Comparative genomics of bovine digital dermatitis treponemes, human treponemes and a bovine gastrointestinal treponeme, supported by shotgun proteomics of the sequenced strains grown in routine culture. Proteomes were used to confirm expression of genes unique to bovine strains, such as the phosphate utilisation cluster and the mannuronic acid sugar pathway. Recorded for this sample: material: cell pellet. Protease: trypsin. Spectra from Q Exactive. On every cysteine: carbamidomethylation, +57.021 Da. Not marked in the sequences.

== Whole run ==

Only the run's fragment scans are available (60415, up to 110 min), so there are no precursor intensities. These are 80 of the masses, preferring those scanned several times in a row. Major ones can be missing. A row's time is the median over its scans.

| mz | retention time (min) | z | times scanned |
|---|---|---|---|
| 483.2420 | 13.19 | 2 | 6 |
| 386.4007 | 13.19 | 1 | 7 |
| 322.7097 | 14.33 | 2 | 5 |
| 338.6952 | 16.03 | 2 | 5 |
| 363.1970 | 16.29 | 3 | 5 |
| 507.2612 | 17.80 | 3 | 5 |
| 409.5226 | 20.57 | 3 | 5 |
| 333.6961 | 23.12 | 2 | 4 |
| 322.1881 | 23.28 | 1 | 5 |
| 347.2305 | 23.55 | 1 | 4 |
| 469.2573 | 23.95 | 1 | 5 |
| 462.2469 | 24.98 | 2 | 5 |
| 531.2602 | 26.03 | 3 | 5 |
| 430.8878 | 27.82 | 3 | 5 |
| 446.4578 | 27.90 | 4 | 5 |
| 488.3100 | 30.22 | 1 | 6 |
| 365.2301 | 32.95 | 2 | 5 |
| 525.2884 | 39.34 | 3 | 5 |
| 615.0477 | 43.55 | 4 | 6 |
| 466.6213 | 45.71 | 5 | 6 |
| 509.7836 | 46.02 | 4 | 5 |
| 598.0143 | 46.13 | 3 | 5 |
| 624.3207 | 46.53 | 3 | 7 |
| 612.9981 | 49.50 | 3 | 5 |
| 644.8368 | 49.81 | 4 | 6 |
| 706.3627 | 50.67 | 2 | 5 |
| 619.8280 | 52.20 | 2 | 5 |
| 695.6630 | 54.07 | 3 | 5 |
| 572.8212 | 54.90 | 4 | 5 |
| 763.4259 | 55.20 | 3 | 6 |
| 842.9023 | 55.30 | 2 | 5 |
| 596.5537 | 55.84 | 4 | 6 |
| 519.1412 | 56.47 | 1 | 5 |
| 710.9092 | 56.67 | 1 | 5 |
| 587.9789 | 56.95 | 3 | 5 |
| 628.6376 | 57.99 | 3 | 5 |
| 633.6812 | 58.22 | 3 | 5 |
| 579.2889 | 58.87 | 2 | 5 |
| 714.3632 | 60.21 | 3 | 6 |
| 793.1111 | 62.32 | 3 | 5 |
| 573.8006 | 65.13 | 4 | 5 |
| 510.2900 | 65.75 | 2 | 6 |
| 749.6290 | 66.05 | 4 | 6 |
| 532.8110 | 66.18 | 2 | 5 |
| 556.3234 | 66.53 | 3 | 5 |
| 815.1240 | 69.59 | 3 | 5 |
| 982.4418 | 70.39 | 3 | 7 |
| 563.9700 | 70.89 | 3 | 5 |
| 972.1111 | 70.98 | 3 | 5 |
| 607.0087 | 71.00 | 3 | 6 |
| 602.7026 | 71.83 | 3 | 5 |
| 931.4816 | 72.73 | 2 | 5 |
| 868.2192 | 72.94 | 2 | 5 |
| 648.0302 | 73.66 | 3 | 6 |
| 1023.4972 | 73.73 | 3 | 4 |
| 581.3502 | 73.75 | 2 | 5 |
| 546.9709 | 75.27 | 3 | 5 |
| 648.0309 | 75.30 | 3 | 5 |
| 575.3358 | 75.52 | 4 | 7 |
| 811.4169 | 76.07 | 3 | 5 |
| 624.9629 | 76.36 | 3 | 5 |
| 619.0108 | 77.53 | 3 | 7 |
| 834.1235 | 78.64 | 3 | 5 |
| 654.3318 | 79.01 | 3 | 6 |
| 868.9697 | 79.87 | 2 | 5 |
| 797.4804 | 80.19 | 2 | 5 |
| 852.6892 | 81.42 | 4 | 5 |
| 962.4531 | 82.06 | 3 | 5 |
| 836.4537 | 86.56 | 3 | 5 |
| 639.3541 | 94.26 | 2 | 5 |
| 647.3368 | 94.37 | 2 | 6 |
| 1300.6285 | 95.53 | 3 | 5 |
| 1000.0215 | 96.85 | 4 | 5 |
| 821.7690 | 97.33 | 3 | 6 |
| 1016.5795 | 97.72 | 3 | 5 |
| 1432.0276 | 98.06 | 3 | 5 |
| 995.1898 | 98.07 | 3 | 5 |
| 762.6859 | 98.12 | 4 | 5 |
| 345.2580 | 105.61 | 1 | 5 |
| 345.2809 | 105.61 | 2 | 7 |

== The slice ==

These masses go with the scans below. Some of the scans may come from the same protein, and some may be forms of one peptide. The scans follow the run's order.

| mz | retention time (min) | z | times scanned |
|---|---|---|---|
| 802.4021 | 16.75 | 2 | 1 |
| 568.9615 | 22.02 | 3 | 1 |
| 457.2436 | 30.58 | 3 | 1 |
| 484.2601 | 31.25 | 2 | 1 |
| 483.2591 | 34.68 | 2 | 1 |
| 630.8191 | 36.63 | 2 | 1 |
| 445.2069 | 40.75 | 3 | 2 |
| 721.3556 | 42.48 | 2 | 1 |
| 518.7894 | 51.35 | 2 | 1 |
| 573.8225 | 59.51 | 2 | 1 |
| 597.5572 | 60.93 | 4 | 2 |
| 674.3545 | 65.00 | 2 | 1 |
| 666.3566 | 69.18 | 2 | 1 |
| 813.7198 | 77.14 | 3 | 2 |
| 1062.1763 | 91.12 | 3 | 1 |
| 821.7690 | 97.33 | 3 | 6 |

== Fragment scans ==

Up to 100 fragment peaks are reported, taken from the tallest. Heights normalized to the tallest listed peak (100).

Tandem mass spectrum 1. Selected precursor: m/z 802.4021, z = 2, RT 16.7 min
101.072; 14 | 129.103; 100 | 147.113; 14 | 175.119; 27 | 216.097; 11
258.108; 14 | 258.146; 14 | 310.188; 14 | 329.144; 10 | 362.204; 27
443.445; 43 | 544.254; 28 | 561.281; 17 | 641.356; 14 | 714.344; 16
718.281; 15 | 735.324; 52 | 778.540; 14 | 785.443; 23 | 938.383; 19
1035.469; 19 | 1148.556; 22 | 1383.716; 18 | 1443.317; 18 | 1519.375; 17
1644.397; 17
Rank 1: unassigned

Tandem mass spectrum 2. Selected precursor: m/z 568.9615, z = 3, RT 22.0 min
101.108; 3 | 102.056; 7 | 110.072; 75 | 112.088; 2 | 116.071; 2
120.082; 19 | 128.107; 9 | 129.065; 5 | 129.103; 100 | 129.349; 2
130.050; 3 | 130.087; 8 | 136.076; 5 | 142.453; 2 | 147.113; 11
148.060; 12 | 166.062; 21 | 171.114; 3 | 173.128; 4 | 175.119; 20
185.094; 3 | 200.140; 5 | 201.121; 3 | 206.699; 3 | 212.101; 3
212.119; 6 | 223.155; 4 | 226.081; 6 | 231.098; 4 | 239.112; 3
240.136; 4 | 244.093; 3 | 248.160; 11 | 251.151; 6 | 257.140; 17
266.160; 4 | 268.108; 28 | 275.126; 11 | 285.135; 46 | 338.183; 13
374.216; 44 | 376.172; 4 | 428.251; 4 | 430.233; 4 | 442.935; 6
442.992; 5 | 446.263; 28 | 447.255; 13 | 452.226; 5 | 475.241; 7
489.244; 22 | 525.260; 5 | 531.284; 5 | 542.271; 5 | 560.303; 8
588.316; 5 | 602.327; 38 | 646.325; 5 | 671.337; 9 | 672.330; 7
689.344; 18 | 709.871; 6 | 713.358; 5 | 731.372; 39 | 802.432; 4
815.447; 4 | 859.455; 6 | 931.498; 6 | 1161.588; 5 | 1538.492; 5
Rank 1: VTHHLSNNIENPTTK - 0.99
From: MBL fold metallo-hydrolase (FUT82_03895, A0AAE6M665, Treponema phagedenis)
Peak labels:
mz,ion
101.108,Imm-K
102.056,Imm-E
110.072,Imm-H
116.071,y2-NH3++
129.103,y1-H2O
130.087,y1-NH3
147.113,y1
173.128,a2
201.121,b2
248.160,y2
338.183,b3
376.172,int THH
428.251,y4-H2O
446.263,y4
452.226,b8++
475.241,b4
560.303,y5
588.316,b5
671.337,y6-H2O
672.330,y6-NH3
689.344,y6
802.432,y7
Apparently also in the isolation window: FHKEETAKELDAQR, charge 3, m/z 567.96; its peaks: y1 175.119, b2 285.135, y3 374.216, y4 489.244, b4 542.271, y5 602.327, y6 731.372

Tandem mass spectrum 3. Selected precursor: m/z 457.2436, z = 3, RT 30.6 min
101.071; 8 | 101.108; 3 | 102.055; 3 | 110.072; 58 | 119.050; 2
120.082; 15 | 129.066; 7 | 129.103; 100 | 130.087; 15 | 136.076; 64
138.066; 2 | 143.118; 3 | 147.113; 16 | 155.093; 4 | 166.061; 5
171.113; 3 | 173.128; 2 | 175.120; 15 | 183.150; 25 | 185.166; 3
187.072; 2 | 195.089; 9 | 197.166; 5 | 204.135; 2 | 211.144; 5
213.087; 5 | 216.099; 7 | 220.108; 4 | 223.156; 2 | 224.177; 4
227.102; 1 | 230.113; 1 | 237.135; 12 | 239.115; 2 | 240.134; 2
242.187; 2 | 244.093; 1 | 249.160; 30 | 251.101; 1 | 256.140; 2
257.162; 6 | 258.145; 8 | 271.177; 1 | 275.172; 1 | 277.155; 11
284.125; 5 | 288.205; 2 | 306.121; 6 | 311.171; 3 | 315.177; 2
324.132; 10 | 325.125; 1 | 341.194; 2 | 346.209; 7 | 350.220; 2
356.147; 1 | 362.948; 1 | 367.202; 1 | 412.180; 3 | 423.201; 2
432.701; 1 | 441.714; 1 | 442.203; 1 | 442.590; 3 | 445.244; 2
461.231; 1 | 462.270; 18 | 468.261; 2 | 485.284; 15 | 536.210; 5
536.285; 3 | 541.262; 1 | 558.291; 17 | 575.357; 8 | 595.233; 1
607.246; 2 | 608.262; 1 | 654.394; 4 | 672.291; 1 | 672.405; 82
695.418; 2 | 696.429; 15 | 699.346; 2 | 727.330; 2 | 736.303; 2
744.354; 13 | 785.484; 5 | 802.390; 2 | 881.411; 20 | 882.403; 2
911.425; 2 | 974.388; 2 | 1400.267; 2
Rank 1: IYLVHGEPDAQK - 0.99
From: MBL fold metallo-hydrolase (FUT82_03895, A0AAE6M665, Treponema phagedenis)
Peak labels:
mz,ion
101.071,Imm-Q
101.108,Imm-K
102.055,Imm-E
110.072,Imm-H
129.103,y1-H2O
130.087,y1-NH3
136.076,Imm-Y
147.113,y1
249.160,a2
257.162,y2-H2O
258.145,y2-NH3
275.172,y2
277.155,b2
284.125,int GEP
306.121,int HGE-H2O
324.132,int HGE
346.209,y3
350.220,int LVH
423.201,int VHGE
432.701,y8-NH3++
461.231,y4
541.262,y5-NH3
558.291,y5
727.330,y7-NH3
744.354,y7
881.411,y8

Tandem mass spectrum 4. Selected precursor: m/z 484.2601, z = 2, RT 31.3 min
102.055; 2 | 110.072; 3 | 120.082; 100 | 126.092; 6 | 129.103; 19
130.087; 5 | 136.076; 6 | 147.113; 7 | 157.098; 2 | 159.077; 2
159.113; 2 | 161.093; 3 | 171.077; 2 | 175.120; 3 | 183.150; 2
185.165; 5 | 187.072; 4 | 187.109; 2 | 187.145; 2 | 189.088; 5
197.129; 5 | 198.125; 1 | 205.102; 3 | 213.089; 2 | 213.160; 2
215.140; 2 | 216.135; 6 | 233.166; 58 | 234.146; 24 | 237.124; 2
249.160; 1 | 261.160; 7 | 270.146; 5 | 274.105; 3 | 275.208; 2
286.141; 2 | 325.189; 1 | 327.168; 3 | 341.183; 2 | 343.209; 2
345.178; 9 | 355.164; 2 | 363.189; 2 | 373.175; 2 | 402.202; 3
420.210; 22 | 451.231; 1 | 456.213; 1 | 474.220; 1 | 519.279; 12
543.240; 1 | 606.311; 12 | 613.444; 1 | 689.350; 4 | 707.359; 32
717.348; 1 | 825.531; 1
Rank 1: FITSVGESK - 0.99
From: MBL fold metallo-hydrolase (FUT82_03895, A0AAE6M665, Treponema phagedenis)
Peak labels:
mz,ion
102.055,Imm-E
120.082,Imm-F
129.103,y1-H2O
130.087,y1-NH3
147.113,y1
157.098,int VG
159.077,int GE-CO
159.113,int SV-CO
161.093,int TS-CO
171.077,int TS-H2O
187.072,int GE
187.109,int SV
187.145,int IT-CO
189.088,int TS
197.129,int IT-H2O
215.140,int IT
216.135,y2-H2O
233.166,a2
234.146,y2
261.160,b2
274.105,int GES
286.141,int VGE
345.178,y3-H2O
363.189,y3
373.175,int SVGE
402.202,y4-H2O
420.210,y4
519.279,y5
606.311,y6
689.350,y7-H2O
707.359,y7

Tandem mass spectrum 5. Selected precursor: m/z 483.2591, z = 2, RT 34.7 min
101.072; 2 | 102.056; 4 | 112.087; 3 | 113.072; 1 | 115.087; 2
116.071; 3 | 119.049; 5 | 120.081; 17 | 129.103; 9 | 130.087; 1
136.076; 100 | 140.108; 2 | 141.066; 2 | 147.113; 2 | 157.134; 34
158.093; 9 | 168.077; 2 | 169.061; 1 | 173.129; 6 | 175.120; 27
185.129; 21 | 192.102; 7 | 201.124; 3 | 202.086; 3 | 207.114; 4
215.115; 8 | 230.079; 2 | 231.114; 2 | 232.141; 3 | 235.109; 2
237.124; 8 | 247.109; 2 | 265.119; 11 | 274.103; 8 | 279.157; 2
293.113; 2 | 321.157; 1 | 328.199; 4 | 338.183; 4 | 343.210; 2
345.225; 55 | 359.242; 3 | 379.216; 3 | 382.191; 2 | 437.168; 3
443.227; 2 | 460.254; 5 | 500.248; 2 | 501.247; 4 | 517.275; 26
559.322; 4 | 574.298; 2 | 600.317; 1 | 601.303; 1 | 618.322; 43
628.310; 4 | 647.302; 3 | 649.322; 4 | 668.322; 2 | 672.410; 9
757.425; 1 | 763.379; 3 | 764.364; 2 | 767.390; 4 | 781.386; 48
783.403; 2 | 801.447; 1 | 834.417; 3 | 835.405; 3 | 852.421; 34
Rank 1: IAYTGDLGR - 0.99
From: MBL fold metallo-hydrolase (FUT82_03895, A0AAE6M665, Treponema phagedenis)
Peak labels:
mz,ion
112.087,Imm-R-NH3
136.076,Imm-Y
157.134,a2
158.093,y1-NH3
175.120,y1
185.129,b2
207.114,int AY-CO
215.115,y2-NH3
232.141,y2
235.109,int AY
237.124,int YT-CO
247.109,int YT-H2O
265.119,int YT
274.103,int TGD
328.199,y3-NH3
345.225,y3
382.191,y7-H2O++
437.168,int YTGD
443.227,y4-NH3
460.254,y4
500.248,y5-NH3
517.275,y5
600.317,y6-H2O
618.322,y6
763.379,y7-H2O
764.364,y7-NH3
781.386,y7
834.417,y8-H2O
835.405,y8-NH3
852.421,y8

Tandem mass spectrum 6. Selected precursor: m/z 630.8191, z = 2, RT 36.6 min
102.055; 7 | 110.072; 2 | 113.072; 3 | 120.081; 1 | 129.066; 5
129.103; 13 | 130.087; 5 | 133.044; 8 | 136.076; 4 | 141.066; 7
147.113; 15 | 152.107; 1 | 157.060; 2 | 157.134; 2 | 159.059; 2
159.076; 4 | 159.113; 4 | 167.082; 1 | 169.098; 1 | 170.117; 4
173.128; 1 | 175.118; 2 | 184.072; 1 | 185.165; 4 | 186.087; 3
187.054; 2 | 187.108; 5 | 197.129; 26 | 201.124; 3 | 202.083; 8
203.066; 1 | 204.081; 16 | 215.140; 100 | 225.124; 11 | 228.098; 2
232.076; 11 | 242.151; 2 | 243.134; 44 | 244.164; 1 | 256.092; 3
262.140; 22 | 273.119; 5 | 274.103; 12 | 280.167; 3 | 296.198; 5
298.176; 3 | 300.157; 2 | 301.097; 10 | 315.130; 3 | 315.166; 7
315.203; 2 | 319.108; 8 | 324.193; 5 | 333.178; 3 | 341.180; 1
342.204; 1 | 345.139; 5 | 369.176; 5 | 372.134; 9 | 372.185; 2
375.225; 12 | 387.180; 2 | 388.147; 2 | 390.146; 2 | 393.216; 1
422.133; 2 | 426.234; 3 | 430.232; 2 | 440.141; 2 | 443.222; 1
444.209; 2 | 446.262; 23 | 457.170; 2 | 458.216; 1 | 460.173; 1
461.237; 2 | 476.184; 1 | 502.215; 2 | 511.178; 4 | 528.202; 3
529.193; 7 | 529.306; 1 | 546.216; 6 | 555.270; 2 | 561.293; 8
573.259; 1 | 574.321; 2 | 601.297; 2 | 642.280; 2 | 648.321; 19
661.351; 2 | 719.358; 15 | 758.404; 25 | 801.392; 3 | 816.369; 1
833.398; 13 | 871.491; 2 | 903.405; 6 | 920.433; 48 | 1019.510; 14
Rank 1: CASAIPSLQEGK - 0.99
From: ATP-binding cassette domain-containing protein (oppF, A0A0B7GVC7, Treponema phagedenis)
Peak labels:
mz,ion
102.055,Imm-E
129.103,y1-H2O
130.087,y1-NH3
133.044,a1
147.113,y1
187.108,y2-NH3
204.081,a2
232.076,b2
301.097,b3-H2O
315.166,y3-H2O
319.108,b3
333.178,y3
372.134,b4-H2O
390.146,b4
443.222,y4-H2O
444.209,y4-NH3
461.237,y4
574.321,y5
661.351,y6
758.404,y7
871.491,y8
Apparently also in the isolation window: ELVSNASDALDK, charge 2, m/z 631.32; its peaks: b2 243.134, y2 262.140, b3 342.204, y3 375.225, y4 446.262, y5 561.293, y6 648.321, y7 719.358, y8 833.398, y9 920.433, y10 1019.510

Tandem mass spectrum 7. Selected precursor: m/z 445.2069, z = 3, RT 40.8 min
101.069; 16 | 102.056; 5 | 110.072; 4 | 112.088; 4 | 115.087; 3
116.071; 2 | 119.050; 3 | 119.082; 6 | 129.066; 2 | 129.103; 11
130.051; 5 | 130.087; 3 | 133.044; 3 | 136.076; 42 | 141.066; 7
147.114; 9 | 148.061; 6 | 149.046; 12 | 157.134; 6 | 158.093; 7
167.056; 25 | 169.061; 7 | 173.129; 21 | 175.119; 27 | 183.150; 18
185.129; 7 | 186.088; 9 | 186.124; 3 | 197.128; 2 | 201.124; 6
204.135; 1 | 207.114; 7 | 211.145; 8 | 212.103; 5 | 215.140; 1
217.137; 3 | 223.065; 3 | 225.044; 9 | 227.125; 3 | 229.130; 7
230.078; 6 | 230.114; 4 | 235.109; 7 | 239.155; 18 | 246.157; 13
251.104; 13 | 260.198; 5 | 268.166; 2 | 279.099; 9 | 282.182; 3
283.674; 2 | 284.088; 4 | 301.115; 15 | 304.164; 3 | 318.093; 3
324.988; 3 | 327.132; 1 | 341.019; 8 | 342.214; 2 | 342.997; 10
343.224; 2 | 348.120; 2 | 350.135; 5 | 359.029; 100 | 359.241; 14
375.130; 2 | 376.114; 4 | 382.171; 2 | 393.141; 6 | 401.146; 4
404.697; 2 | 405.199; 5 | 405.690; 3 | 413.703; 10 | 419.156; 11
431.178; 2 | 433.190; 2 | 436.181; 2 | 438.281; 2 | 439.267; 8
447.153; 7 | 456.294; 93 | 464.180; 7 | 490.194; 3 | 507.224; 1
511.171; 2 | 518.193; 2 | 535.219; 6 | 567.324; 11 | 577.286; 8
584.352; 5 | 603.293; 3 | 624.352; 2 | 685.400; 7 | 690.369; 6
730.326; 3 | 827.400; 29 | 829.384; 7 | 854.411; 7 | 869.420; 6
Rank 1: TGHHVACFLYE - 0.90
From: ATP-binding cassette domain-containing protein (oppF, A0A0B7GVC7, Treponema phagedenis)
Peak labels:
mz,ion
102.056,Imm-E
110.072,Imm-H
130.051,y1-H2O
133.044,Imm-C(cam)
136.076,Imm-Y
141.066,b2-H2O
148.061,y1
382.171,b7++
405.199,a4
433.190,b4
603.293,b6
Apparently also in the isolation window: ANDYALTQPIAR, charge 3, m/z 444.90; its peaks: y1 175.119, b2 186.088, y2 246.157, b3 301.115, y3 359.241, y4 456.294, b4 464.180, b5 535.219, y5 584.352, y6 685.400

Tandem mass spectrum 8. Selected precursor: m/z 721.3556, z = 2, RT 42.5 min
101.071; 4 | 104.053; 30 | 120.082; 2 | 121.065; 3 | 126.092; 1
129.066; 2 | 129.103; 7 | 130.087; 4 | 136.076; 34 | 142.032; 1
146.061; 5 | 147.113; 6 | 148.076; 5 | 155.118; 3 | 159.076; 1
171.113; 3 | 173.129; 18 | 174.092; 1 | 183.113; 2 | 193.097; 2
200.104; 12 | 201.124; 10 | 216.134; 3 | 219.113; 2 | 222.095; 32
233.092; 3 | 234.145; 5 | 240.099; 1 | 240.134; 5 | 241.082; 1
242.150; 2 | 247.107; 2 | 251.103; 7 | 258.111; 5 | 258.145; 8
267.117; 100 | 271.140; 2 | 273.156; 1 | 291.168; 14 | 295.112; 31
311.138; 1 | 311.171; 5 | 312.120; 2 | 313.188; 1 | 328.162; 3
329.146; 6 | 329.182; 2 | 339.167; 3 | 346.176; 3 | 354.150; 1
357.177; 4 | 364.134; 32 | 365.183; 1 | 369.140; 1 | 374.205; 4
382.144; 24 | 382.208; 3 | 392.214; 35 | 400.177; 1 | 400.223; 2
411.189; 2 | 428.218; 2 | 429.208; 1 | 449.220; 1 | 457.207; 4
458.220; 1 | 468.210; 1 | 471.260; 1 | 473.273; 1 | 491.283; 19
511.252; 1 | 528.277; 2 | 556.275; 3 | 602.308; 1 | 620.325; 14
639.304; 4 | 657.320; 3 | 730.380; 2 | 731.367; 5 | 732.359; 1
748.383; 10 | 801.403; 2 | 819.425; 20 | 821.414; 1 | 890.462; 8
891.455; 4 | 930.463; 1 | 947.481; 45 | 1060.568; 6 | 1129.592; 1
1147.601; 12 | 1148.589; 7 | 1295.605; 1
Rank 1: MYSLGAAQEVTGSK - 0.99
From: MBL fold metallo-hydrolase (FUT82_03895, A0AAE6M665, Treponema phagedenis)
Peak labels:
mz,ion
101.071,Imm-Q
104.053,Imm-M
129.066,int GA
129.103,y1-H2O
130.087,y1-NH3
136.076,Imm-Y
147.113,y1
159.076,int TG
171.113,int LG
173.129,int SL-CO
183.113,int SL-H2O
200.104,int AQ
201.124,int SL
216.134,y2-H2O
233.092,int YS-H2O
234.145,y2
240.099,int QE-H2O
240.134,int SLG-H2O
242.150,int LGA
251.103,int YS
258.111,int QE
258.145,int SLG
267.117,a2
271.140,int AAQ
273.156,y3-H2O
291.168,y3
295.112,b2
311.138,int AQE-H2O
313.188,int LGAA
328.162,int GAAQ
329.146,int AQE
329.182,int SLGA
339.167,int QEV-H2O
354.150,a3
357.177,int QEV
364.134,b3-H2O
374.205,y4-H2O
382.144,b3
392.214,y4
428.218,int AQEV
473.273,y5-H2O
491.283,y5
602.308,y6-H2O
620.325,y6
730.380,y7-H2O
731.367,y7-NH3
748.383,y7
801.403,y8-H2O
819.425,y8
890.462,y9
930.463,y10-NH3
947.481,y10
1060.568,y11
1129.592,y12-H2O
1147.601,y12
1295.605,b13

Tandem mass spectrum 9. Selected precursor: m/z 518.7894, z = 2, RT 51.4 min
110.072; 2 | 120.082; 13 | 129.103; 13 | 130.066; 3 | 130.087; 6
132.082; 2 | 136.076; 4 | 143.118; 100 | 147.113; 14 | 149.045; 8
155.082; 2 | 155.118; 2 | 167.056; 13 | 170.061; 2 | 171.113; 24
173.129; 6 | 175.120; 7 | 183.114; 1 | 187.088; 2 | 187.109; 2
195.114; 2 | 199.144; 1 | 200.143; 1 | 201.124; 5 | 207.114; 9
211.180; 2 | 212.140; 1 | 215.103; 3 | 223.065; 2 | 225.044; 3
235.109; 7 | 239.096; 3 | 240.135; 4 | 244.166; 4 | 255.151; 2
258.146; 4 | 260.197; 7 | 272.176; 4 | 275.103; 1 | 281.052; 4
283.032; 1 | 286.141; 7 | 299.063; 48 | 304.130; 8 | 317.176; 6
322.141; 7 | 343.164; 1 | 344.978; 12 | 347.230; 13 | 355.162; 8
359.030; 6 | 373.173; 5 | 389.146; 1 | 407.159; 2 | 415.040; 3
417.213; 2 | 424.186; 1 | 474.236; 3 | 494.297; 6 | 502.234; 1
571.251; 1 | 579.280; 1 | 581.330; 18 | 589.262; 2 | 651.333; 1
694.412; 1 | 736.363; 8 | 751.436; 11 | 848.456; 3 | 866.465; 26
Rank 1: AVDGISFSIK - 0.99
From: ATP-binding cassette domain-containing protein (oppF, A0A0B7GVC7, Treponema phagedenis)
Peak labels:
mz,ion
120.082,Imm-F
129.103,y1-H2O
130.087,y1-NH3
143.118,a2
147.113,y1
171.113,b2
173.129,int IS-CO
183.114,int IS-H2O
187.109,int VD-CO
201.124,int IS
207.114,int SF-CO
215.103,int VD
235.109,int SF
258.146,a3
260.197,y2
286.141,b3
304.130,int SFS-H2O
322.141,int SFS
343.164,b4
347.230,y3
373.173,int DGIS
494.297,y4
581.330,y5
694.412,y6
751.436,y7
848.456,y8-H2O
866.465,y8

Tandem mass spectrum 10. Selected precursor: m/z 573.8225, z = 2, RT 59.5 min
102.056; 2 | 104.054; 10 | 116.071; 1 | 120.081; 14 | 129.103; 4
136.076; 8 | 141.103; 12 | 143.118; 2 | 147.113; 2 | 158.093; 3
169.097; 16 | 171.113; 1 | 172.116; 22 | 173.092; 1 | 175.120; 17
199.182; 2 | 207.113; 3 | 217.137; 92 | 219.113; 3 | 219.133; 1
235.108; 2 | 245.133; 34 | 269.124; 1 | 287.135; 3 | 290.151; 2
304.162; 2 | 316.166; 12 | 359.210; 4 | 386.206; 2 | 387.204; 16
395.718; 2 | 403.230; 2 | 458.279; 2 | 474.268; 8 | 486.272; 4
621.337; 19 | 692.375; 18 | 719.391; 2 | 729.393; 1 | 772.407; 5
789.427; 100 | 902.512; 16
Rank 1: MIIPAFAVER - 0.99
From: MBL fold metallo-hydrolase (FUT82_03895, A0AAE6M665, Treponema phagedenis)
Peak labels:
mz,ion
102.056,Imm-E
104.054,Imm-M
120.081,Imm-F
141.103,int PA-CO
143.118,int AV-CO
158.093,y1-NH3
169.097,int PA
171.113,int AV
175.120,y1
217.137,a2
219.113,int AF
245.133,b2
287.135,y2-NH3
290.151,int AFA
304.162,y2
316.166,int PAF
386.206,y3-NH3
387.204,int PAFA
403.230,y3
474.268,y4
486.272,int PAFAV
621.337,y5
692.375,y6
772.407,y7-NH3
789.427,y7
902.512,y8

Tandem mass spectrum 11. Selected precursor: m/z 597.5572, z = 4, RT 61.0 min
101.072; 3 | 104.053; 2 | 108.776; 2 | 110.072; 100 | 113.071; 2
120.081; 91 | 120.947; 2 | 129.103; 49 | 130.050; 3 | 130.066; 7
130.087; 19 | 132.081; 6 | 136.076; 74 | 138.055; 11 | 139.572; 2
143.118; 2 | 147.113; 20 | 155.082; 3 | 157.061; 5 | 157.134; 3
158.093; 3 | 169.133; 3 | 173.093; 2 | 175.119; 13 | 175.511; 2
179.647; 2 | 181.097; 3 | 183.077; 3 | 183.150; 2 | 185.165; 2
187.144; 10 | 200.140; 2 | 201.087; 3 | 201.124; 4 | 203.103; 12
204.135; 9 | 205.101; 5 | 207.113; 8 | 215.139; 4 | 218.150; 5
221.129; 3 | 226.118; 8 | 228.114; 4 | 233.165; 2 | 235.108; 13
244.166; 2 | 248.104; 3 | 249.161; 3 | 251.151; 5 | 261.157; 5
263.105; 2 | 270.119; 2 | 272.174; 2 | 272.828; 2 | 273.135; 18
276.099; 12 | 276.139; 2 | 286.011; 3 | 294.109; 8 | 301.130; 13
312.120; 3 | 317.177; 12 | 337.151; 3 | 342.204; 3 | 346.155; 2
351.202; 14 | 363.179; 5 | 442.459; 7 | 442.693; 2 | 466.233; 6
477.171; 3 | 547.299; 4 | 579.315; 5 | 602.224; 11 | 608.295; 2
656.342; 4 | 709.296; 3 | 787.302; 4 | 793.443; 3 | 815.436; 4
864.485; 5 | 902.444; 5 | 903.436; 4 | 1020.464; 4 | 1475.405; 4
Rank 1: no confident match

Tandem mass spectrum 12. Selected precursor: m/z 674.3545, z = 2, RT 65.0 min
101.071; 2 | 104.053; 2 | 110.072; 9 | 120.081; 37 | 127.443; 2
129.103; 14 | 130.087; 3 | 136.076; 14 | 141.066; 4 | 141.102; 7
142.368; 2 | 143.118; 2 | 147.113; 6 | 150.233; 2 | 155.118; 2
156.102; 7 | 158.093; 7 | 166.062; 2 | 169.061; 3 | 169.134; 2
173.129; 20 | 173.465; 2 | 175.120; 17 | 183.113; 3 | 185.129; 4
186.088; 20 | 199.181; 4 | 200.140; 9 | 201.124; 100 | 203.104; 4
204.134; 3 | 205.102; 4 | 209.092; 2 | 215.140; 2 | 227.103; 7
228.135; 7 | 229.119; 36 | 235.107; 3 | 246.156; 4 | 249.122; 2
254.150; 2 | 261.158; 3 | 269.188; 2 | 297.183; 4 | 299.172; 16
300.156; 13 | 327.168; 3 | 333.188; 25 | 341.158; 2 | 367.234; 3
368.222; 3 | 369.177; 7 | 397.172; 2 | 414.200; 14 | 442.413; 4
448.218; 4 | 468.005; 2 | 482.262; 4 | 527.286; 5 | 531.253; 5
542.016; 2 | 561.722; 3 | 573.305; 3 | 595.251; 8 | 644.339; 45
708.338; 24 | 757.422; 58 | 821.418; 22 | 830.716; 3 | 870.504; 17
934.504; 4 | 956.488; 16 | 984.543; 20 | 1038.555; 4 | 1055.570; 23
Rank 1: DIANLILM(ox)DSAR - 0.99
From: MBL fold metallo-hydrolase (FUT82_03895, A0AAE6M665, Treponema phagedenis)
Peak labels:
mz,ion
104.053,Imm-M
158.093,y1-NH3
175.120,y1
201.124,a2
229.119,b2
246.156,y2
299.172,int IAN
300.156,b3
333.188,y3
397.172,b4-NH3
414.200,b4
448.218,y4
527.286,b5
531.253,y5-CH4SO
595.251,y5
644.339,y6-CH4SO
708.338,y6
757.422,y7-CH4SO
821.418,y7
870.504,y8-CH4SO
934.504,y8
984.543,y9-CH4SO
1038.555,b10-CH4SO

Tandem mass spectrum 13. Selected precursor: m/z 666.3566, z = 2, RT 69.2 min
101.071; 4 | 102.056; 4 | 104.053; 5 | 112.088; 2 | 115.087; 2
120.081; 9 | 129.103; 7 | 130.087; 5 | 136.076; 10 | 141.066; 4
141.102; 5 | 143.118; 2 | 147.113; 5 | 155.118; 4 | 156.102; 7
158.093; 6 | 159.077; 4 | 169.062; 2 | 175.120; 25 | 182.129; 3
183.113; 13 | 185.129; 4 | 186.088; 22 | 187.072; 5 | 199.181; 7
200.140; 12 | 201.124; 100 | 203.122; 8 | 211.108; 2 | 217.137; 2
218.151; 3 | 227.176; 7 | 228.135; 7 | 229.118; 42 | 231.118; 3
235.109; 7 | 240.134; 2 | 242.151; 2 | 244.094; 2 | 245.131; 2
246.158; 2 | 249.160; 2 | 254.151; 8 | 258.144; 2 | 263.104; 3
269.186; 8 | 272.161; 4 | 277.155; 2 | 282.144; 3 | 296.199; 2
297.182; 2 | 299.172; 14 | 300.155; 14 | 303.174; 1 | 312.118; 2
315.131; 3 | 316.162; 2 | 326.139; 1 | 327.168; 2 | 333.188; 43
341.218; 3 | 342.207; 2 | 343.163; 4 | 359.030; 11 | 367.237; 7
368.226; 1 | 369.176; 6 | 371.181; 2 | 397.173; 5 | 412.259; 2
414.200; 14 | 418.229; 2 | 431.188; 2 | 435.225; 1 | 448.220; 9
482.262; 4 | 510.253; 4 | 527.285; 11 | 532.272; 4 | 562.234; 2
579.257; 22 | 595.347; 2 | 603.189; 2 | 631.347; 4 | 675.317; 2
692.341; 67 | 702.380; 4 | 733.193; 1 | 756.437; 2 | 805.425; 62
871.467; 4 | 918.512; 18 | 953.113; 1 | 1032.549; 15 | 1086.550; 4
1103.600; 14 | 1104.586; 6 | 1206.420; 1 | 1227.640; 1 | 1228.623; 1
Against scan 12, this peptide measures about 16.00 Da lighter. Recurring here: scan 12's b2, b3, b4, b5, y1, y2, y3 and y4. Shifted by that mass: that scan's y5 to 579.257, y6 to 692.341, y7 to 805.425, y8 to 918.512.
Rank 1: DIANLILMDSAR - 0.99
From: MBL fold metallo-hydrolase (FUT82_03895, A0AAE6M665, Treponema phagedenis)
Peak labels:
mz,ion
104.053,Imm-M
112.088,Imm-R-NH3
141.066,int SA-H2O
158.093,y1-NH3
159.077,int SA
175.120,y1
185.129,int IA
186.088,int AN
199.181,int LI-CO
200.140,int NL-CO
201.124,a2
211.108,b2-H2O
217.137,int LM-CO
227.176,int LI
228.135,int NL
229.118,b2
245.131,int LM
246.158,y2
272.161,a3
282.144,b3-H2O
299.172,int IAN
300.155,b3
316.162,y3-NH3
333.188,y3
341.218,int NLI
397.173,b4-NH3
412.259,int IANL
414.200,b4
431.188,y4-NH3
448.220,y4
510.253,b5-NH3
527.285,b5
562.234,y5-NH3
579.257,y5
675.317,y6-NH3
692.341,y6
805.425,y7
918.512,y8
1032.549,y9
1086.550,b10
1103.600,y10

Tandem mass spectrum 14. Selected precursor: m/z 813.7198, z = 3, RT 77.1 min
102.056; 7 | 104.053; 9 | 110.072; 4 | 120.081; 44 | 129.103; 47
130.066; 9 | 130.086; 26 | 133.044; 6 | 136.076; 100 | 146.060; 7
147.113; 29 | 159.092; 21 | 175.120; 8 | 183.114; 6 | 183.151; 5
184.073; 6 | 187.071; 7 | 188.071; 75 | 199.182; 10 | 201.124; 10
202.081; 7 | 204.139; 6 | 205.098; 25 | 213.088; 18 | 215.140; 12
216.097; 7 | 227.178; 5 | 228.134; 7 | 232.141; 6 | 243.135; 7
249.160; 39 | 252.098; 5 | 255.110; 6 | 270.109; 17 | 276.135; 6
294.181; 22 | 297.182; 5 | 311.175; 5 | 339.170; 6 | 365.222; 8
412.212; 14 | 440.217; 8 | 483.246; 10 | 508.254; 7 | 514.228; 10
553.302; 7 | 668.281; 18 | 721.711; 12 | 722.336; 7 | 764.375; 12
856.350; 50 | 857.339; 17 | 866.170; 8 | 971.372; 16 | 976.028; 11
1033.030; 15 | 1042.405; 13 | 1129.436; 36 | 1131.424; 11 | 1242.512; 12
Rank 1: ELNTIDGPMIIISADGMCEFGR - 0.90
From: MBL fold metallo-hydrolase (FUT82_03895, A0AAE6M665, Treponema phagedenis)
Peak labels:
mz,ion
102.056,a1
104.053,Imm-M
120.081,Imm-F
133.044,Imm-C(cam)
175.120,y1
215.140,a2
232.141,y2
243.135,b2
270.109,int DGP
339.170,b3-H2O
440.217,b4-H2O
508.254,y4
553.302,b5-H2O
668.281,y5
856.350,y7
971.372,y8
1042.405,y9
1129.436,y10
1242.512,y11

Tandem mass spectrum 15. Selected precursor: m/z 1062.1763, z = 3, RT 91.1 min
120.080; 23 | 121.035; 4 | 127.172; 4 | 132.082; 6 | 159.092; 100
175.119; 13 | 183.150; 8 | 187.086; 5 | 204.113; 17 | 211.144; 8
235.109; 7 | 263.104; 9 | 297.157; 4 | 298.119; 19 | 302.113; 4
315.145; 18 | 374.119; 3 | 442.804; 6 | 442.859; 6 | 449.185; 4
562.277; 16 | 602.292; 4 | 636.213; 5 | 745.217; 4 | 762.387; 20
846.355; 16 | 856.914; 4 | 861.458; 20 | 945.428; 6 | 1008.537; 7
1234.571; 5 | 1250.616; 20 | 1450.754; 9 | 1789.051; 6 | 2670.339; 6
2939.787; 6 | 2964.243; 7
Rank 1: FDWQPLFDEEDVVNTVNQFVTVSYHR - 0.90
From: MBL fold metallo-hydrolase (FUT82_03895, A0AAE6M665, Treponema phagedenis)
Peak labels:
mz,ion
120.080,Imm-F
159.092,Imm-W
175.119,y1
183.150,int PL-CO
211.144,int PL
235.109,a2
263.104,b2
302.113,int DW
315.145,int WQ
374.119,int DEE
449.185,b3
562.277,y4
762.387,y6
861.458,y7
1008.537,y8
1250.616,y10
1450.754,y12

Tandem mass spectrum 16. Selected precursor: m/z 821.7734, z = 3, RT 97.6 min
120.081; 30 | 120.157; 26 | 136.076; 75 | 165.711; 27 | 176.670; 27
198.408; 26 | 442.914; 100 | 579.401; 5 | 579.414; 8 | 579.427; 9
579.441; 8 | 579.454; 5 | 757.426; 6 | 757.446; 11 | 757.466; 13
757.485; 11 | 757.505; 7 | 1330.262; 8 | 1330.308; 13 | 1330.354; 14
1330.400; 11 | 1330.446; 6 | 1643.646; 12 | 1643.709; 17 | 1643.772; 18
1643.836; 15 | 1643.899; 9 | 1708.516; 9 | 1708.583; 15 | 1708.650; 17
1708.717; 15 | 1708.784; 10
Rank 1: no confident match

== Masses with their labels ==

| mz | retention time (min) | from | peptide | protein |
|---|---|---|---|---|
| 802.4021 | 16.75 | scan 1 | unassigned | - |
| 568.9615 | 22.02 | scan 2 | VTHHLSNNIENPTTK | MBL fold metallo-hydrolase (A0AAE6M665) |
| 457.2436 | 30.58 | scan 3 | IYLVHGEPDAQK | MBL fold metallo-hydrolase (A0AAE6M665) |
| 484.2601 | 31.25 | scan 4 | FITSVGESK | MBL fold metallo-hydrolase (A0AAE6M665) |
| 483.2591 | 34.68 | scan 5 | IAYTGDLGR | MBL fold metallo-hydrolase (A0AAE6M665) |
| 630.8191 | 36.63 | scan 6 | CASAIPSLQEGK | oppF |
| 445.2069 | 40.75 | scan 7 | TGHHVACFLYE | oppF |
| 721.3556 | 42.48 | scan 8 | MYSLGAAQEVTGSK | MBL fold metallo-hydrolase (A0AAE6M665) |
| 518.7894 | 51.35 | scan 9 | AVDGISFSIK | oppF |
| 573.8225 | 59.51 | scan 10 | MIIPAFAVER | MBL fold metallo-hydrolase (A0AAE6M665) |
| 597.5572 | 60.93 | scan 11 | unassigned | - |
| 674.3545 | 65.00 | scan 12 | DIANLILM(ox)DSAR | MBL fold metallo-hydrolase (A0AAE6M665) |
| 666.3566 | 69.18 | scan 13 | DIANLILMDSAR | MBL fold metallo-hydrolase (A0AAE6M665) |
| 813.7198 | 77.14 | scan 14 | ELNTIDGPMIIISADGMCEFGR | MBL fold metallo-hydrolase (A0AAE6M665) |
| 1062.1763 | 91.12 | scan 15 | FDWQPLFDEEDVVNTVNQFVTVSYHR | MBL fold metallo-hydrolase (A0AAE6M665) |
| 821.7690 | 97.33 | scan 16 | unassigned | - |

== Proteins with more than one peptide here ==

- Scans 2, 3, 4, 5, 8, 10, 12, 13, 14 and 15: 9 peptides of MBL fold metallo-hydrolase (FUT82_03895, A0AAE6M665, Treponema phagedenis). These scans cover residues 5-18, 92-103, 123-148, 186-194, 247-256, 322-367 and 433-444 of its 468 residues.
- Scans 6, 7 and 9: 3 peptides of ATP-binding cassette domain-containing protein (oppF, A0A0B7GVC7, Treponema phagedenis). These scans cover residues 43-52 and 319-341 of its 341 residues.